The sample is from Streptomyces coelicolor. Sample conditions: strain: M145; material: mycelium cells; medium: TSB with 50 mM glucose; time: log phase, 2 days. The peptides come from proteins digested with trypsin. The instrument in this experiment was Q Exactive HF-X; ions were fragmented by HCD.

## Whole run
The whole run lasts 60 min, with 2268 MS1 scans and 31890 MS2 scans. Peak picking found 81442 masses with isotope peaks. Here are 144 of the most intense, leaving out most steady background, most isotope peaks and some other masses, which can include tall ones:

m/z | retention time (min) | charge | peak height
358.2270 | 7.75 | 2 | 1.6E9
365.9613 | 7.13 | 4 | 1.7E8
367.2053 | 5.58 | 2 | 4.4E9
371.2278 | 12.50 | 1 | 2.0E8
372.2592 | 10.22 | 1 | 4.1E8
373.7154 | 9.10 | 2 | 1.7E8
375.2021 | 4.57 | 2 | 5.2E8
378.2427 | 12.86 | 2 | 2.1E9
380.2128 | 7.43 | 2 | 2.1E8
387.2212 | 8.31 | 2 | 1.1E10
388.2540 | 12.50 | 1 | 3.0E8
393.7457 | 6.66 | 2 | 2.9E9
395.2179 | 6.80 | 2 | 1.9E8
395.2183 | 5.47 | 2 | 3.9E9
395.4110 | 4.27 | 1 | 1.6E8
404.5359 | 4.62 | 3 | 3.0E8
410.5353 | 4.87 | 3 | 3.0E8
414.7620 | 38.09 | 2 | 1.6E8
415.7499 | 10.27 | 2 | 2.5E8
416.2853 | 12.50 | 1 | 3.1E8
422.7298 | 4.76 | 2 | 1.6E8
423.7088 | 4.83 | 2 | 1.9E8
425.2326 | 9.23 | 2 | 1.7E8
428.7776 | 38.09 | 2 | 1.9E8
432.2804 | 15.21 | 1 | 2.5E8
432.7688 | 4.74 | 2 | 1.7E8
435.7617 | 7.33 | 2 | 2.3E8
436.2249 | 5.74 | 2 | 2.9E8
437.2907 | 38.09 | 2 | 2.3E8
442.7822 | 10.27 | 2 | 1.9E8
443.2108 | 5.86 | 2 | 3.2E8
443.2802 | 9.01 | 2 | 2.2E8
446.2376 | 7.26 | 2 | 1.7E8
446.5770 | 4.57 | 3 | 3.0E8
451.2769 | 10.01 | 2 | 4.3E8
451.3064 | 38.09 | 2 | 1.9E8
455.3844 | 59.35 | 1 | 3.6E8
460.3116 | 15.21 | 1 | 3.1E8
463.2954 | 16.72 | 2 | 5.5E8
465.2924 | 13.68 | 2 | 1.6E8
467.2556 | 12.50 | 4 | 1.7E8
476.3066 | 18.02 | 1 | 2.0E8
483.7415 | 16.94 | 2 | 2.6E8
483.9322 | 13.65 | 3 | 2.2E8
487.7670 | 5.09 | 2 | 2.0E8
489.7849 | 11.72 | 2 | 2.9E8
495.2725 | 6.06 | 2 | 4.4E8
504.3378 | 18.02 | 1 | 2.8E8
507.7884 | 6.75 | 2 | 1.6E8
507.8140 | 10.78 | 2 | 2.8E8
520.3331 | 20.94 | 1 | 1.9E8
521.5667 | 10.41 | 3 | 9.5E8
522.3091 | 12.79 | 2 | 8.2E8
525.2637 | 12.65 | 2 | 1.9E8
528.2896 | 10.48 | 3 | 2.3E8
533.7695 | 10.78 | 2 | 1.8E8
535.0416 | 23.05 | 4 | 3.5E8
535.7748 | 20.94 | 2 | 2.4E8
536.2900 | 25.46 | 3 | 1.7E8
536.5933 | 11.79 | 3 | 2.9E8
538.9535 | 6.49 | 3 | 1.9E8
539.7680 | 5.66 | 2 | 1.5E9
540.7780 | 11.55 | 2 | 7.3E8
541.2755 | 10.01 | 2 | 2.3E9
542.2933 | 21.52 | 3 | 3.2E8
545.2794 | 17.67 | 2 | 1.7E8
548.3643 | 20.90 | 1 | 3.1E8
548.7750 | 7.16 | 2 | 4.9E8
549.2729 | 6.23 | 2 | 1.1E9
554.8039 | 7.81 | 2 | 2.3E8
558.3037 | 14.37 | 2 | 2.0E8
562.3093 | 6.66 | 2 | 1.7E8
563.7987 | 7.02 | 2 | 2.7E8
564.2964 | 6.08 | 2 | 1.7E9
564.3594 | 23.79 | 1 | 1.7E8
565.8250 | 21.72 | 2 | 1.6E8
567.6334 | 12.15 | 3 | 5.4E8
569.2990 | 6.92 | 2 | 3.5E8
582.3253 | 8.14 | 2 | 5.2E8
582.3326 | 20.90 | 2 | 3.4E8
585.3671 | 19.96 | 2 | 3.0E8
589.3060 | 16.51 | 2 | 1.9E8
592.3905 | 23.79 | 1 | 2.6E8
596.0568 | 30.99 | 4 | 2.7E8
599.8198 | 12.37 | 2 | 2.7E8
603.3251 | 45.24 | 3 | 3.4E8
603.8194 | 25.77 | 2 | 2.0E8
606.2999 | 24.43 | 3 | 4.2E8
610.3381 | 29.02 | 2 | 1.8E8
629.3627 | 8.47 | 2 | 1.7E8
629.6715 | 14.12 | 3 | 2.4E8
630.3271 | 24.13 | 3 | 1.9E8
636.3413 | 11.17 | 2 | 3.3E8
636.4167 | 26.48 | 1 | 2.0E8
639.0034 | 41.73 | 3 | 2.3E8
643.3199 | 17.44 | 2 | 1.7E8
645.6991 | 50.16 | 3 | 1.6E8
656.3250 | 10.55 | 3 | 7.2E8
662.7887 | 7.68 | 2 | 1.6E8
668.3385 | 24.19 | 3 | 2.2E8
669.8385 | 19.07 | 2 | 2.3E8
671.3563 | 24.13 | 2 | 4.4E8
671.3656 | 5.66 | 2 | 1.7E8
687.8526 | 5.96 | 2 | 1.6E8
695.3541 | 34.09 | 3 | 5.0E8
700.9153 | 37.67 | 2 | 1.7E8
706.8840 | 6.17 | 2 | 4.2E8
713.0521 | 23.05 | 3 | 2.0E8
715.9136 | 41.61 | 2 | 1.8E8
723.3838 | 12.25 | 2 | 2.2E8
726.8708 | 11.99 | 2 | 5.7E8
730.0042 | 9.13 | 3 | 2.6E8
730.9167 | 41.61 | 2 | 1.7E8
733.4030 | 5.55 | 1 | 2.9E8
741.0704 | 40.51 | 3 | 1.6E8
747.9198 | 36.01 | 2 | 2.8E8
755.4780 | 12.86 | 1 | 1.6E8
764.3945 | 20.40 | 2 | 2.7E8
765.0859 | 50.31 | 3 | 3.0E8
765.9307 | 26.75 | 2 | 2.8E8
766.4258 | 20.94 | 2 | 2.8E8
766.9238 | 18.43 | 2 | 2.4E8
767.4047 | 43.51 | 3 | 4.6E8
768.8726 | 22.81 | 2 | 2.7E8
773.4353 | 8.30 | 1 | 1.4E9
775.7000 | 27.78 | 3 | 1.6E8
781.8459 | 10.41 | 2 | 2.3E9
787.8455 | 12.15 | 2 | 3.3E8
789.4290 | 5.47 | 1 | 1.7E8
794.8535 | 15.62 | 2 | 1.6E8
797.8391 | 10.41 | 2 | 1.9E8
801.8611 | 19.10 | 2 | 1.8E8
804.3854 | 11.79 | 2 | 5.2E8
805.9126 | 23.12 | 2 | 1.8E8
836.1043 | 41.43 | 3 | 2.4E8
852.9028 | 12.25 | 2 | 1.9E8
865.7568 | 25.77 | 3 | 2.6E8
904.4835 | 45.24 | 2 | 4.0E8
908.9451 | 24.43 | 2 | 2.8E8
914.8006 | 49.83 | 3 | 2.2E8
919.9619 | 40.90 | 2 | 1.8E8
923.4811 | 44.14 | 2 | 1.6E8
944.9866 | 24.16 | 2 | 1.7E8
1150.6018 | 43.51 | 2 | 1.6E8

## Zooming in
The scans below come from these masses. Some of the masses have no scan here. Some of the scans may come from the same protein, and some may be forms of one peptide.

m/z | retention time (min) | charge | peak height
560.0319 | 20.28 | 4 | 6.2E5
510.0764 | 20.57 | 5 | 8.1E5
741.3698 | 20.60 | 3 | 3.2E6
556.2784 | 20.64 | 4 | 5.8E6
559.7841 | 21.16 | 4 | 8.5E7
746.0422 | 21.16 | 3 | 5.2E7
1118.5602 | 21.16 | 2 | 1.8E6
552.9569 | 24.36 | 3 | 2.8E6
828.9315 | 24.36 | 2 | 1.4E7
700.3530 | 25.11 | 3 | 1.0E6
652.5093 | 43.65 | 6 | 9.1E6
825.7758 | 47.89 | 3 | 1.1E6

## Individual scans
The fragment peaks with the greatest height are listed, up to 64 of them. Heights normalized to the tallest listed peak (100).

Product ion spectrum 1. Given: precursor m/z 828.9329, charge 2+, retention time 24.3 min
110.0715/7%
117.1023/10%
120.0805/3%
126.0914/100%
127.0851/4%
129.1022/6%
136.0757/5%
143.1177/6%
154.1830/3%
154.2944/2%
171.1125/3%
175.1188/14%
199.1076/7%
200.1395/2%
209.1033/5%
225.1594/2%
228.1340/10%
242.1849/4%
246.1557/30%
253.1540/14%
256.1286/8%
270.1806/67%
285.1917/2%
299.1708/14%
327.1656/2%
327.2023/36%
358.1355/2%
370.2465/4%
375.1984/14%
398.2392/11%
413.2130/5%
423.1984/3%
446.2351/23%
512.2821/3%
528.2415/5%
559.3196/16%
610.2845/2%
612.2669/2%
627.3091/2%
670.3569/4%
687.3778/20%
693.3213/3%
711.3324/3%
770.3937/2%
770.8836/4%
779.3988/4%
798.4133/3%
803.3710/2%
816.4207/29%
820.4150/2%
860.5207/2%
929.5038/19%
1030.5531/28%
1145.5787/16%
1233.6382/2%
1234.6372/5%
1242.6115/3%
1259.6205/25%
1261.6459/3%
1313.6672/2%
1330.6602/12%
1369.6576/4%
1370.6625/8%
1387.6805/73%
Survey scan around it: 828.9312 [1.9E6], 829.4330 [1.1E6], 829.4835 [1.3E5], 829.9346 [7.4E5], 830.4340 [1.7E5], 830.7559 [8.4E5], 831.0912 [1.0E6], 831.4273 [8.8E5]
Peak identities: 175.1188 y_1, 246.1557 y_2, 375.1984 y_3, 446.2351 y_4, 559.3196 y_5, 687.3778 y_6, 816.4207 y_7, 929.5038 y_8, 1030.5531 y_9, 1145.5787 y_10, 1259.6205 y_11, 1330.6602 y_12, 1387.6805 y_13, 779.3988 y_14++, 270.1806 b_2, 327.2023 b_3, 398.2392 b_4, 512.2821 b_5, 627.3091 b_6, 670.3569 y_6-NH3, 798.4133 y_7-H2O, 1369.6576 y_13-H2O, 1370.6625 y_13-NH3, 770.3937 y_14-H2O++, 770.8836 y_14-NH3++, 253.1540 b_2-NH3, 610.2845 b_6-NH3, 711.3324 b_7-NH3, 242.1849 a_2, 370.2465 a_4, 820.4150 parent-NH3++, 200.1395 int K[Acetyl]G-CO, 228.1340 int K[Acetyl]G, 299.1708 int K[Acetyl]GA, 358.1355 int GAND, 413.2130 int K[Acetyl]GAN, 126.0914 immonium K(ac)-NH3, 143.1177 immonium K(ac)
Possible sequences:
- VK[Acetyl]GANDTLEQLAEAR - confident, 99%

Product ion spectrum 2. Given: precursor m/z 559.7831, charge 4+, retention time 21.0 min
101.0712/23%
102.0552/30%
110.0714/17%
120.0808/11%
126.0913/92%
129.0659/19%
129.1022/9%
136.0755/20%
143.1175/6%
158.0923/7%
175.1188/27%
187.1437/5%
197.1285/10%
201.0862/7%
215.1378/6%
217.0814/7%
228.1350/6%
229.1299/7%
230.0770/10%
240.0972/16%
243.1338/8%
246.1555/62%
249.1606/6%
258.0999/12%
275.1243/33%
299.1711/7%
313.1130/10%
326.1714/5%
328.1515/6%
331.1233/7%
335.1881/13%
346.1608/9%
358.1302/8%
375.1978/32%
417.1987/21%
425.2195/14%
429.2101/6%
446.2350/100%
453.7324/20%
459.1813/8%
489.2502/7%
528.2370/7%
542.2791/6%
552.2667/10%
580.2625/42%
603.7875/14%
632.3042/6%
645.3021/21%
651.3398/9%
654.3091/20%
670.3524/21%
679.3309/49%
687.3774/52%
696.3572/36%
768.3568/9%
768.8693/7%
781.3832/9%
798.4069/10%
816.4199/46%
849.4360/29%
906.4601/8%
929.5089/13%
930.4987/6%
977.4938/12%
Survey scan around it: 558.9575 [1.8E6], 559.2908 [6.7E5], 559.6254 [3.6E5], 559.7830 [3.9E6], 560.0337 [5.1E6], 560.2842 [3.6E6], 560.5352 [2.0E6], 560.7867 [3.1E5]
Against scan 1, this peptide measures about 579.25 Da heavier. Shared peaks include scan 1's y_1, y_2, y_3, y_4, y_6, y_7 and y_8. Shifted by that mass: that scan's b_2 to 849.4360 (b_7 here), b_3 to 906.4601 (b_8 here), b_4 to 977.4938 (b_9 here).
Peak identities: 175.1188 y_1, 246.1555 y_2, 375.1978 y_3, 446.2350 y_4, 687.3774 y_6, 816.4199 y_7, 929.5089 y_8, 275.1243 b_2, 346.1608 b_3, 417.1987 b_4, 580.2625 b_5, 679.3309 b_6, 849.4360 b_7, 425.2195 b_7++, 906.4601 b_8, 453.7324 b_8++, 977.4938 b_9, 489.2502 b_9++, 603.7875 b_11++, 654.3091 b_12++, 158.0923 y_1-NH3, 229.1299 y_2-NH3, 429.2101 y_4-NH3, 670.3524 y_6-NH3, 335.1881 y_6-H2O++, 798.4069 y_7-H2O, 328.1515 b_3-H2O, 645.3021 b_12-H2O++, 552.2667 a_5, 651.3398 a_6, 129.0659 int GA, 187.1437 int TL-CO, 197.1285 int TL-H2O, 201.0862 int AE, 215.1378 int TL, 217.0814 int DT, 228.1350 int K[Acetyl]G, 230.0770 int ND, 243.1338 int LE, 299.1711 int K[Acetyl]GA, 313.1130 int NDT-H2O, 331.1233 int NDT, 101.0712 immonium Q, 102.0552 immonium E, 110.0714 immonium H, 126.0913 immonium K(ac)-NH3, 136.0755 immonium Y, 143.1175 immonium K(ac)
Possible sequences:
- HHAAYVK[Acetyl]GANDTLEQLAEAR - confident, 99%

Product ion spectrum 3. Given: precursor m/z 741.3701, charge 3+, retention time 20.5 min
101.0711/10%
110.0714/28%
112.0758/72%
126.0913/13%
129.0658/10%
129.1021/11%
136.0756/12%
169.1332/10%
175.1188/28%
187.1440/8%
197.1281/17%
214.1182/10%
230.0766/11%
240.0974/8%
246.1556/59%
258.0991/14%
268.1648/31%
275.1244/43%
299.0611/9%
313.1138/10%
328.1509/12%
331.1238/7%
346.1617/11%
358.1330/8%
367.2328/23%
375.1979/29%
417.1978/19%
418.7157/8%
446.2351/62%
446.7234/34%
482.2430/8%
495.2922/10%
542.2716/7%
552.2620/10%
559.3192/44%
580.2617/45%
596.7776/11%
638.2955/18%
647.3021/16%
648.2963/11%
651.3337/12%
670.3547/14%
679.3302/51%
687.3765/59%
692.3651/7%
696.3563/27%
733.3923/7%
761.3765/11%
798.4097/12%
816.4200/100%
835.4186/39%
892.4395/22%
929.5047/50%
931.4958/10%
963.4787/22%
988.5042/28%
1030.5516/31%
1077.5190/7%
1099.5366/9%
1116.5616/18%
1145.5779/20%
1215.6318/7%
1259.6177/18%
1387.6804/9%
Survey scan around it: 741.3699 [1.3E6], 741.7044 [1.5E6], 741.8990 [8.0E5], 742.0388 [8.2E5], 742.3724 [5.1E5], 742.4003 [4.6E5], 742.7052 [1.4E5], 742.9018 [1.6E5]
Compared with scan 2, the neutral mass is about 14.01 Da lighter. Shared peaks include scan 2's b_6, y_1, y_2, y_3, y_4, y_6, y_7 and y_8. Shifted by that mass, divided by the ion's charge: that scan's b_7 to 835.4186, b_8 to 892.4395, b_8++ to 446.7234, b_9 to 963.4787, b_9++ to 482.2430.
Peak identities: 175.1188 y_1, 246.1556 y_2, 375.1979 y_3, 446.2351 y_4, 559.3192 y_5, 687.3765 y_6, 816.4200 y_7, 929.5047 y_8, 1030.5516 y_9, 1145.5779 y_10, 1259.6177 y_11, 1387.6804 y_13, 275.1244 b_2, 346.1617 b_3, 417.1978 b_4, 580.2617 b_5, 679.3302 b_6, 835.4186 b_7, 892.4395 b_8, 446.7234 b_8++, 963.4787 b_9, 482.2430 b_9++, 1077.5190 b_10, 596.7776 b_11++, 647.3021 b_12++, 670.3547 y_6-NH3, 798.4097 y_7-H2O, 328.1509 b_3-H2O, 638.2955 b_12-H2O++, 651.3337 a_6, 129.0658 int GA, 214.1182 int K[Formyl]G, 230.0766 int ND, 313.1138 int NDT-H2O, 331.1238 int NDT, 358.1330 int GAND, 101.0711 immonium Q, 110.0714 immonium H, 136.0756 immonium Y
Possible sequences:
- HHAAYVK[Formyl]GANDTLEQLAEAR - probable, 90%

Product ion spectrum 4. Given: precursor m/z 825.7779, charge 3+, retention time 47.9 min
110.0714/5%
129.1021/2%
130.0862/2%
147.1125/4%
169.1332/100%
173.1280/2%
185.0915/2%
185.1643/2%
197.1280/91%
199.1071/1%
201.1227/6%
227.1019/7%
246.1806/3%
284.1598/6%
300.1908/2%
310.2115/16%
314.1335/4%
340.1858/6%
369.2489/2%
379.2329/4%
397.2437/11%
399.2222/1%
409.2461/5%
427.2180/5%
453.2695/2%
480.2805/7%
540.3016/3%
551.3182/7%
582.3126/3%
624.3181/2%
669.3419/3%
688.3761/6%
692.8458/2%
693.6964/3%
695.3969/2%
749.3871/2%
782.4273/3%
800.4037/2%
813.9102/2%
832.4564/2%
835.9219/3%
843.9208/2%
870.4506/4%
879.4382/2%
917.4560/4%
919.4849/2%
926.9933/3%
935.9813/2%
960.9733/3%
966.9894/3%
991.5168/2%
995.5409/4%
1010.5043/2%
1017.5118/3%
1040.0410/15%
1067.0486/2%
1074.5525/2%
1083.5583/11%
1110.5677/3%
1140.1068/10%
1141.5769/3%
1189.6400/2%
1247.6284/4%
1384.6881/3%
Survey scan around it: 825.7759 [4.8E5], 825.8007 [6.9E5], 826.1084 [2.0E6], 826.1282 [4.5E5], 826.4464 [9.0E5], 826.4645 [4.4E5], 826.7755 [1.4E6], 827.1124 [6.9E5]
Peak identities: 147.1125 y_1, 246.1806 y_2, 409.2461 y_3, 480.2805 y_4, 551.3182 y_5, 688.3761 y_6, 995.5409 y_8, 1110.5677 y_9, 1247.6284 y_10, 624.3181 y_10++, 1384.6881 y_11, 692.8458 y_11++, 749.3871 y_12++, 813.9102 y_13++, 870.4506 y_14++, 926.9933 y_15++, 991.5168 y_16++, 1040.0410 y_17++, 1083.5583 y_18++, 1140.1068 y_19++, 1189.6400 y_20++, 197.1280 b_2, 310.2115 b_3, 397.2437 b_4, 129.1021 y_1-H2O, 130.0862 y_1-NH3, 1074.5525 y_18-H2O++, 379.2329 b_4-H2O, 169.1332 a_2, 369.2489 a_4, 173.1280 int IS-CO, 185.0915 int SP, 199.1071 int PE-CO, 201.1227 int IS, 227.1019 int PE, 300.1908 int VIS, 314.1335 int SPE, 340.1858 int PEI, 427.2180 int ISPE, 453.2695 int PEII, 582.3126 int PEIIE, 695.3969 int PEIIEL, 110.0714 immonium H
Possible sequences:
- PVISPEIIELHHDK[Acetyl]HHAAYVK - confident, 99%

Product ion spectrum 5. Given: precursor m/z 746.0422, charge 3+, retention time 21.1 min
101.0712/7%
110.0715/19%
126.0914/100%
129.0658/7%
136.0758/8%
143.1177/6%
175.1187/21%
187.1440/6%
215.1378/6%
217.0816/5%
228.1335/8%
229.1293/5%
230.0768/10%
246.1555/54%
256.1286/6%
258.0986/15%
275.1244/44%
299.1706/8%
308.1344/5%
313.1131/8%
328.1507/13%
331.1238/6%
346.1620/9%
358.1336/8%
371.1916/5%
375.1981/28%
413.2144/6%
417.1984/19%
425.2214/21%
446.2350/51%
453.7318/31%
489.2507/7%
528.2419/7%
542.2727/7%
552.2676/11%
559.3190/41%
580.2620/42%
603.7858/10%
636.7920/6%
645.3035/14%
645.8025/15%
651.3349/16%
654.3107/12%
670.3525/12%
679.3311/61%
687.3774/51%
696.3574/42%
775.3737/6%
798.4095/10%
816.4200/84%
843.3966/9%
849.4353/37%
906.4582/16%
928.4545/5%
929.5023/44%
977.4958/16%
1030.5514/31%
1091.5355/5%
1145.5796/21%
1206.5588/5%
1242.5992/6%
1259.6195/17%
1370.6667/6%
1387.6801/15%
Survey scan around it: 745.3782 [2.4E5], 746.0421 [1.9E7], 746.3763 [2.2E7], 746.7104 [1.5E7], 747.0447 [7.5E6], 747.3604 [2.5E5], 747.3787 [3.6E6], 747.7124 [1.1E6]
Same neutral mass as scan 2, at another charge and at about the same time. Recurring here: that scan's b_12++, y_1, y_2, y_3, y_4, y_6, y_7 and y_8.
Peak identities: 175.1187 y_1, 246.1555 y_2, 375.1981 y_3, 446.2350 y_4, 559.3190 y_5, 687.3774 y_6, 816.4200 y_7, 929.5023 y_8, 1030.5514 y_9, 1145.5796 y_10, 1259.6195 y_11, 1387.6801 y_13, 275.1244 b_2, 346.1620 b_3, 417.1984 b_4, 580.2620 b_5, 679.3311 b_6, 849.4353 b_7, 425.2214 b_7++, 906.4582 b_8, 453.7318 b_8++, 977.4958 b_9, 489.2507 b_9++, 1091.5355 b_10, 1206.5588 b_11, 603.7858 b_11++, 654.3107 b_12++, 775.3737 b_14++, 229.1293 y_2-NH3, 670.3525 y_6-NH3, 798.4095 y_7-H2O, 1242.5992 y_11-NH3, 328.1507 b_3-H2O, 645.3035 b_12-H2O++, 645.8025 b_12-NH3++, 552.2676 a_5, 651.3349 a_6, 129.0658 int GA, 187.1440 int TL-CO, 215.1378 int TL, 217.0816 int DT, 228.1335 int K[Acetyl]G, 230.0768 int ND, 299.1706 int K[Acetyl]GA, 313.1131 int NDT-H2O, 331.1238 int NDT, 358.1336 int GAND, 371.1916 int LEQ, 413.2144 int K[Acetyl]GAN, 101.0712 immonium Q, 110.0715 immonium H, 126.0914 immonium K(ac)-NH3, 136.0758 immonium Y, 143.1177 immonium K(ac)
Possible sequences:
- HHAAYVK[Acetyl]GANDTLEQLAEAR - confident, 99%

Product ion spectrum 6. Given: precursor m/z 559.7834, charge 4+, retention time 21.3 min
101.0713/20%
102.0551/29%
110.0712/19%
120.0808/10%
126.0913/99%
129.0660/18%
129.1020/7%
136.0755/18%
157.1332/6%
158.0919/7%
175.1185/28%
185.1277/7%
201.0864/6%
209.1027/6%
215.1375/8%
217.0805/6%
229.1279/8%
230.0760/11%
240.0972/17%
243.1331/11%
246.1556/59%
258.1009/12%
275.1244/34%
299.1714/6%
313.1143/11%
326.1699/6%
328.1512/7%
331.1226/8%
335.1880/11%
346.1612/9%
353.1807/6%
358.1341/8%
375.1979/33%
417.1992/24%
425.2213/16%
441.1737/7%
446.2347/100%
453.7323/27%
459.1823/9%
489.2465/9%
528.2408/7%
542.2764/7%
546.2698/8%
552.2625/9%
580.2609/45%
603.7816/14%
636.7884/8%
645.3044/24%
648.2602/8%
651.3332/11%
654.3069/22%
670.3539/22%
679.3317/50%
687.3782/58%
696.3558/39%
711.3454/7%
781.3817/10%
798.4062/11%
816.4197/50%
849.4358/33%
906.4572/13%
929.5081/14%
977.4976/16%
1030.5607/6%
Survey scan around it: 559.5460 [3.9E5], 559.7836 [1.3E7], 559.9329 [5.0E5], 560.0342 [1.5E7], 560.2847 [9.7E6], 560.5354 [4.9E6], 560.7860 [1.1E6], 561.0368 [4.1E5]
Same neutral mass as scan 5, in a different charge state and at about the same time. Shared peaks include scan 5's b_12++, y_1, y_2, y_3, y_4, y_6, y_7 and y_8.
Peak identities: 175.1185 y_1, 246.1556 y_2, 375.1979 y_3, 446.2347 y_4, 687.3782 y_6, 816.4197 y_7, 929.5081 y_8, 275.1244 b_2, 346.1612 b_3, 417.1992 b_4, 209.1027 b_4++, 580.2609 b_5, 679.3317 b_6, 849.4358 b_7, 425.2213 b_7++, 906.4572 b_8, 453.7323 b_8++, 977.4976 b_9, 489.2465 b_9++, 546.2698 b_10++, 603.7816 b_11++, 654.3069 b_12++, 158.0919 y_1-NH3, 229.1279 y_2-NH3, 670.3539 y_6-NH3, 335.1880 y_6-H2O++, 798.4062 y_7-H2O, 328.1512 b_3-H2O, 645.3044 b_12-H2O++, 552.2625 a_5, 651.3332 a_6, 129.0660 int GA, 157.1332 int LA-CO, 185.1277 int LA, 201.0864 int AE, 215.1375 int TL, 217.0805 int DT, 230.0760 int ND, 243.1331 int LE, 299.1714 int K[Acetyl]GA, 313.1143 int NDT-H2O, 331.1226 int NDT, 358.1341 int GAND, 101.0713 immonium Q, 102.0551 immonium E, 110.0712 immonium H, 126.0913 immonium K(ac)-NH3, 136.0755 immonium Y
Possible sequences:
- HHAAYVK[Acetyl]GANDTLEQLAEAR - confident, 99%

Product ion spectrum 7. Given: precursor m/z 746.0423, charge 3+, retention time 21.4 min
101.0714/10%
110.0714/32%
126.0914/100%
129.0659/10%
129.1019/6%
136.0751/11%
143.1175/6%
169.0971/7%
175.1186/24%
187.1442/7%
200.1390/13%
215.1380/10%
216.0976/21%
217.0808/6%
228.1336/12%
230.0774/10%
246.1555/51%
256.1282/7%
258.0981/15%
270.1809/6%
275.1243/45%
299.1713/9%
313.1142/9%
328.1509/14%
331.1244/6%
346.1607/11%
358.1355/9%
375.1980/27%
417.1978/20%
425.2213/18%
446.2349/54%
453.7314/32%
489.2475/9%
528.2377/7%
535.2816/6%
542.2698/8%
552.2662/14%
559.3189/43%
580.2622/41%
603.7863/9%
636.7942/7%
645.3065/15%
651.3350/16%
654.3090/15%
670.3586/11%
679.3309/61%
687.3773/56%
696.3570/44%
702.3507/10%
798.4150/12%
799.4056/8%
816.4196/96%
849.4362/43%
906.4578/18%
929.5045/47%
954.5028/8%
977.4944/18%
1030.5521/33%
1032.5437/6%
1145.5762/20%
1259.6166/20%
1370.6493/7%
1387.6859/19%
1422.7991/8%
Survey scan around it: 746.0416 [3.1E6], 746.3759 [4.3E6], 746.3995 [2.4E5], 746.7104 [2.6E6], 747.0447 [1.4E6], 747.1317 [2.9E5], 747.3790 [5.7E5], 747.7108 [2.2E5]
The same precursor as scan 5 and at about the same time. Shared peaks include that scan's y_5, y_6, y_7, y_8, y_9, y_10, y_11 and y_13.
Peak identities: 175.1186 y_1, 246.1555 y_2, 375.1980 y_3, 446.2349 y_4, 559.3189 y_5, 687.3773 y_6, 816.4196 y_7, 929.5045 y_8, 1030.5521 y_9, 1145.5762 y_10, 1259.6166 y_11, 1387.6859 y_13, 275.1243 b_2, 346.1607 b_3, 417.1978 b_4, 580.2622 b_5, 679.3309 b_6, 849.4362 b_7, 425.2213 b_7++, 906.4578 b_8, 453.7314 b_8++, 977.4944 b_9, 489.2475 b_9++, 603.7863 b_11++, 654.3090 b_12++, 798.4150 y_7-H2O, 1370.6493 y_13-NH3, 328.1509 b_3-H2O, 645.3065 b_12-H2O++, 552.2662 a_5, 651.3350 a_6, 129.0659 int GA, 187.1442 int TL-CO, 200.1390 int K[Acetyl]G-CO, 215.1380 int TL, 217.0808 int DT, 228.1336 int K[Acetyl]G, 230.0774 int ND, 270.1809 int VK[Acetyl], 299.1713 int K[Acetyl]GA, 313.1142 int NDT-H2O, 331.1244 int NDT, 358.1355 int GAND, 101.0714 immonium Q, 110.0714 immonium H, 126.0914 immonium K(ac)-NH3, 136.0751 immonium Y, 143.1175 immonium K(ac)
Possible sequences:
- HHAAYVK[Acetyl]GANDTLEQLAEAR - confident, 99%

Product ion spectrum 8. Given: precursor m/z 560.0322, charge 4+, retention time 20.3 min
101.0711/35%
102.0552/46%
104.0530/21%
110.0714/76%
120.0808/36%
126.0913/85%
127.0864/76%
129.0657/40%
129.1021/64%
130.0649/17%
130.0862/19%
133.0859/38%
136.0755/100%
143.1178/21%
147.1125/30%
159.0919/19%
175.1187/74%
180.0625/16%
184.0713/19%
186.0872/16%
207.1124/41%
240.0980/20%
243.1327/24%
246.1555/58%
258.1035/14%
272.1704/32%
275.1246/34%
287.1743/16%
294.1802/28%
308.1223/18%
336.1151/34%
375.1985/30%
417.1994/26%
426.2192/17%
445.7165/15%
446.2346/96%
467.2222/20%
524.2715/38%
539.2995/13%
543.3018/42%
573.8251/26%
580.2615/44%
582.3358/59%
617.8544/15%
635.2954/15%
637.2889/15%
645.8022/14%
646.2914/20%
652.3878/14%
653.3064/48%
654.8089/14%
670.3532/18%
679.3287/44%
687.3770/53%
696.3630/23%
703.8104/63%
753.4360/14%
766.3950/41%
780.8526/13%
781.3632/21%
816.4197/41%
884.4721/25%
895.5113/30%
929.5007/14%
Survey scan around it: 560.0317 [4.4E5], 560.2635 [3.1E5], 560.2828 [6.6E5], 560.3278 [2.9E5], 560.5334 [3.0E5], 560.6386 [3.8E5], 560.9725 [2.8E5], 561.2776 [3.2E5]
Against scan 7, the neutral mass is about 0.99 Da heavier. Recurring here: scan 7's b_6, y_1, y_2, y_3, y_4, y_6, y_7 and y_8. Moved by the same mass, divided by the ion's charge: scan 7's b_12++ to 654.8089.
Peak identities: 175.1187 y_1, 246.1555 y_2, 375.1985 y_3, 446.2346 y_4, 687.3770 y_6, 816.4197 y_7, 929.5007 y_8, 275.1246 b_2, 417.1994 b_4, 580.2615 b_5, 679.3287 b_6, 654.8089 b_12++, 670.3532 y_6-NH3, 445.7165 b_8-NH3++, 645.8022 b_12-H2O++, 646.2914 b_12-NH3++, 101.0711 immonium Q, 102.0552 immonium E, 110.0714 immonium H, 136.0755 immonium Y
Possible sequences:
- HHAAYVK[Carbamyl]GANDTLEQLAEAR - likely, 80%

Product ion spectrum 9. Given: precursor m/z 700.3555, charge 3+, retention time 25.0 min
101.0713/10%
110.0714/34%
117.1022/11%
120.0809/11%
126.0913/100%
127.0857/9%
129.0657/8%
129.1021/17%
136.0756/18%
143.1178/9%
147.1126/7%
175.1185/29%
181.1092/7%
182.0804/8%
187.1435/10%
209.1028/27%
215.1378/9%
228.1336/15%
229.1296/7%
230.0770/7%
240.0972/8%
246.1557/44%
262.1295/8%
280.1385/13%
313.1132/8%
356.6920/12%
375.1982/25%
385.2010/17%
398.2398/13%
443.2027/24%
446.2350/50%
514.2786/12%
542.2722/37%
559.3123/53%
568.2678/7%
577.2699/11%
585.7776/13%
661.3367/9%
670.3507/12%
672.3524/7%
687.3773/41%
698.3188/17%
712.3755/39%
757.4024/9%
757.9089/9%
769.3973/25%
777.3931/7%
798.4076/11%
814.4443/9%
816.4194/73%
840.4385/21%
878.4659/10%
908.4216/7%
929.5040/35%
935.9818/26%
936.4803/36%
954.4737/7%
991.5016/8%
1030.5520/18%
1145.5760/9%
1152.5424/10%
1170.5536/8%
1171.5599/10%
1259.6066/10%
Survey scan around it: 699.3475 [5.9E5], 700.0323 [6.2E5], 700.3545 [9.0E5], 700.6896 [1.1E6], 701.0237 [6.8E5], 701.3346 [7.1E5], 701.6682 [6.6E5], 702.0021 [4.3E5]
Against scan 2, the neutral mass is about 137.06 Da lighter. The peaks in common include that scan's y_1, y_2, y_3, y_4, y_6, y_7 and y_8. Shifted by that mass: scan 2's b_3 to 209.1028 (b_2 here), b_4 to 280.1385 (b_3 here), b_5 to 443.2027 (b_4 here), b_6 to 542.2722 (b_5 here), b_7 to 712.3755 (b_6 here).
Peak identities: 175.1185 y_1, 246.1557 y_2, 375.1982 y_3, 446.2350 y_4, 687.3773 y_6, 816.4194 y_7, 929.5040 y_8, 1030.5520 y_9, 1145.5760 y_10, 209.1028 b_2, 280.1385 b_3, 443.2027 b_4, 542.2722 b_5, 712.3755 b_6, 356.6920 b_6++, 769.3973 b_7, 385.2010 b_7++, 840.4385 b_8, 954.4737 b_9, 1170.5536 b_11, 585.7776 b_11++, 229.1296 y_2-NH3, 670.3507 y_6-NH3, 798.4076 y_7-H2O, 262.1295 b_3-H2O, 1152.5424 b_11-H2O, 577.2699 b_11-NH3++, 181.1092 a_2, 514.2786 a_5, 129.0657 int GA, 187.1435 int TL-CO, 215.1378 int TL, 228.1336 int K[Acetyl]G, 230.0770 int ND, 398.2398 int VK[Acetyl]GA, 101.0713 immonium Q, 110.0714 immonium H, 126.0913 immonium K(ac)-NH3, 136.0756 immonium Y, 143.1178 immonium K(ac), 1171.5599 b_11 isotope
Possible sequences:
- HAAYVK[Acetyl]GANDTLEQLAEAR - confident, 99%

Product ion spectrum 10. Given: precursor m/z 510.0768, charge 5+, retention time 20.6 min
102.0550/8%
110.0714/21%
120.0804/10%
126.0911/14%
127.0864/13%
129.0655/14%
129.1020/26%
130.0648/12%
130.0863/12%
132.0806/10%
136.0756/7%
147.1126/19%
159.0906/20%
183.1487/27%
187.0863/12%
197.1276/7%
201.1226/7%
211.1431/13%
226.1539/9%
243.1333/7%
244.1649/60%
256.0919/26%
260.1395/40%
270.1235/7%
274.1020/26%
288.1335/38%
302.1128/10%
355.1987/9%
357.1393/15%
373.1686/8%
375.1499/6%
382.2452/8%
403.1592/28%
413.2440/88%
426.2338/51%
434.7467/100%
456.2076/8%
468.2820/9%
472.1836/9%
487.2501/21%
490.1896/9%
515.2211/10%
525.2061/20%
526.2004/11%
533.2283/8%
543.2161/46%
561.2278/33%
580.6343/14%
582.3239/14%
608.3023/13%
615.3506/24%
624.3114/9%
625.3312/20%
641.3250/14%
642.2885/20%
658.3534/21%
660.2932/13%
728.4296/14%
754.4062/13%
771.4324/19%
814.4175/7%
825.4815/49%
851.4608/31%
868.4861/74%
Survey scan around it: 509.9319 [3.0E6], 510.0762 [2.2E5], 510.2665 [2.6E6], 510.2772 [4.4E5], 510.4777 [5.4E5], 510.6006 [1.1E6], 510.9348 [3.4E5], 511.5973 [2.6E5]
Peak identities: 147.1126 y_1, 624.3114 y_10++, 580.6343 y_14+++, 468.2820 b_5, 129.1020 y_1-H2O, 130.0863 y_1-NH3, 102.0550 immonium E, 110.0714 immonium H, 126.0911 immonium K(ac)-NH3, 136.0756 immonium Y
Possible sequences:
- APVISPEIIELHHDK[Acetyl]HHAAYVK - unlikely, 25%

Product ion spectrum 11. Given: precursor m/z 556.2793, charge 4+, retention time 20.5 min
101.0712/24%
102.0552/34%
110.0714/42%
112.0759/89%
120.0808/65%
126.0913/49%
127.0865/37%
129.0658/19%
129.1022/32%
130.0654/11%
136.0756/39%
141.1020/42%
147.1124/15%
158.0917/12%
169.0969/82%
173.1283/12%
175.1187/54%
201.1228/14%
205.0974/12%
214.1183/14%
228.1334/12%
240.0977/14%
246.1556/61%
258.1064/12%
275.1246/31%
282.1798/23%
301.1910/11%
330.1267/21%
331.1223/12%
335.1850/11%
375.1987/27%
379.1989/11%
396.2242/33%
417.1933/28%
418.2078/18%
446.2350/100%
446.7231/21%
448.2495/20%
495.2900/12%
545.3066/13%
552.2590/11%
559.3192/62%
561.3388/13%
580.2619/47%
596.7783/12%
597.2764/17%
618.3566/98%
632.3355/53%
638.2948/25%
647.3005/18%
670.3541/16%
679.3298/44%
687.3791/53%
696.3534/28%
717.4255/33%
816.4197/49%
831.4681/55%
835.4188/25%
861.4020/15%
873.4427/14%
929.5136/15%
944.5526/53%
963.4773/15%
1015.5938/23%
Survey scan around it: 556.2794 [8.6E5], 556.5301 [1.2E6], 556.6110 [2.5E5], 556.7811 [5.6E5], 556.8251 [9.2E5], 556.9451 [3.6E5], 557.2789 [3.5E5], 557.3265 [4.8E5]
The same neutral mass as scan 3, at another charge and at about the same time. Shared peaks include scan 3's b_12++, y_1, y_2, y_3, y_4, y_5, y_6 and y_7.
Peak identities: 175.1187 y_1, 246.1556 y_2, 375.1987 y_3, 446.2350 y_4, 559.3192 y_5, 687.3791 y_6, 816.4197 y_7, 275.1246 b_2, 580.2619 b_5, 679.3298 b_6, 835.4188 b_7, 446.7231 b_8++, 963.4773 b_9, 596.7783 b_11++, 647.3005 b_12++, 158.0917 y_1-NH3, 670.3541 y_6-NH3, 335.1850 y_6-H2O++, 638.2948 b_12-H2O++, 129.0658 int GA, 214.1183 int K[Formyl]G, 240.0977 int EQ-H2O, 258.1064 int EQ, 331.1223 int NDT, 101.0712 immonium Q, 102.0552 immonium E, 110.0714 immonium H, 136.0756 immonium Y, 597.2764 b_11++ isotope
Possible sequences:
- HHAAYVK[Formyl]GANDTLEQLAEAR - probable, 90%

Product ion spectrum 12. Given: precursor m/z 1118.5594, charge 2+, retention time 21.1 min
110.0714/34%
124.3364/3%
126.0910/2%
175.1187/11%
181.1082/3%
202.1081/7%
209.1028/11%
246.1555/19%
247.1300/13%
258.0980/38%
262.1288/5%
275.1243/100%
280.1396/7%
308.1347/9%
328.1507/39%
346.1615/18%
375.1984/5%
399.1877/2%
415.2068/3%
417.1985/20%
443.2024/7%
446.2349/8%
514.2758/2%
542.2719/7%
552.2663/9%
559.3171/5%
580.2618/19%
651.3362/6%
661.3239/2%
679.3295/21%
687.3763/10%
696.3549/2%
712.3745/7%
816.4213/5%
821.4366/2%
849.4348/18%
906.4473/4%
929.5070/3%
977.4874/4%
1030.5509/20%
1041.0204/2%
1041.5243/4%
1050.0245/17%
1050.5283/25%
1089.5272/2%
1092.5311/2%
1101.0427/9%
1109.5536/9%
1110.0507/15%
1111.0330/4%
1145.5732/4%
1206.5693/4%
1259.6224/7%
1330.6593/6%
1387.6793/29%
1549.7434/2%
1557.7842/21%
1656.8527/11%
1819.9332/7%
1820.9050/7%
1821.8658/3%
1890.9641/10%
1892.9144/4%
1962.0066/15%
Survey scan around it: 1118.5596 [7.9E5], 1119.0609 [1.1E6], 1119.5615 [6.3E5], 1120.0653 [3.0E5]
The same neutral mass as scan 6, at another charge and at about the same time. Recurring here: that scan's b_9, y_1, y_2, y_3, y_4, y_6, y_7 and y_8.
Peak identities: 175.1187 y_1, 246.1555 y_2, 375.1984 y_3, 446.2349 y_4, 559.3171 y_5, 687.3763 y_6, 816.4213 y_7, 929.5070 y_8, 1030.5509 y_9, 1145.5732 y_10, 1259.6224 y_11, 1330.6593 y_12, 1387.6793 y_13, 1557.7842 y_14, 1656.8527 y_15, 1890.9641 y_17, 1962.0066 y_18, 1050.0245 y_19++, 275.1243 b_2, 346.1615 b_3, 417.1985 b_4, 580.2618 b_5, 679.3295 b_6, 849.4348 b_7, 977.4874 b_9, 1206.5693 b_11, 1549.7434 b_14, 1041.0204 y_19-H2O++, 1041.5243 y_19-NH3++, 328.1507 b_3-H2O, 399.1877 b_4-H2O, 661.3239 b_6-H2O, 247.1300 a_2, 552.2663 a_5, 651.3362 a_6, 821.4366 a_7, 1109.5536 parent-H2O++, 1110.0507 parent-NH3++, 181.1082 int HA-CO, 209.1028 int HA, 280.1396 int HAA, 443.2024 int HAAY, 110.0714 immonium H, 126.0910 immonium K(ac)-NH3, 1050.5283 y_19++ isotope
Possible sequences:
- HHAAYVK[Acetyl]GANDTLEQLAEAR - confident, 99%

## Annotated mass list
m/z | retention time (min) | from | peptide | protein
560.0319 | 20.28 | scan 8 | HHAAYVK[Carbamyl]GANDTLEQLAEAR (uncertain) | sodF1, if the peptide is right
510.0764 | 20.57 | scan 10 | APVISPEIIELHHDK[Acetyl]HHAAYVK (only a guess) | sodF1, if the peptide is right
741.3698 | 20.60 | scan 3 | HHAAYVK[Formyl]GANDTLEQLAEAR | sodF1
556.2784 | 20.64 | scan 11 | HHAAYVK[Formyl]GANDTLEQLAEAR | sodF1
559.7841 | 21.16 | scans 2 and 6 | HHAAYVK[Acetyl]GANDTLEQLAEAR | sodF1
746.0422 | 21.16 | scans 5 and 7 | HHAAYVK[Acetyl]GANDTLEQLAEAR | sodF1
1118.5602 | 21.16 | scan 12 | HHAAYVK[Acetyl]GANDTLEQLAEAR | sodF1
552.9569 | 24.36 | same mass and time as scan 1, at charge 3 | VK[Acetyl]GANDTLEQLAEAR | sodF1
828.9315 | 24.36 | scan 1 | VK[Acetyl]GANDTLEQLAEAR | sodF1
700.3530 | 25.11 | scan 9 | HAAYVK[Acetyl]GANDTLEQLAEAR | sodF1
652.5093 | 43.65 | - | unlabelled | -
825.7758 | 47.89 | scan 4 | PVISPEIIELHHDK[Acetyl]HHAAYVK | sodF1

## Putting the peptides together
- Scans 1, 2, 3, 4, 5, 6, 7, 9, 11 and 12: 4 peptides of Superoxide dismutase [Fe-Zn] 1 (sodF1, O51917). These scans cover residues 18-51 of its 213 residues. Scans 8 and 10 may belong here too.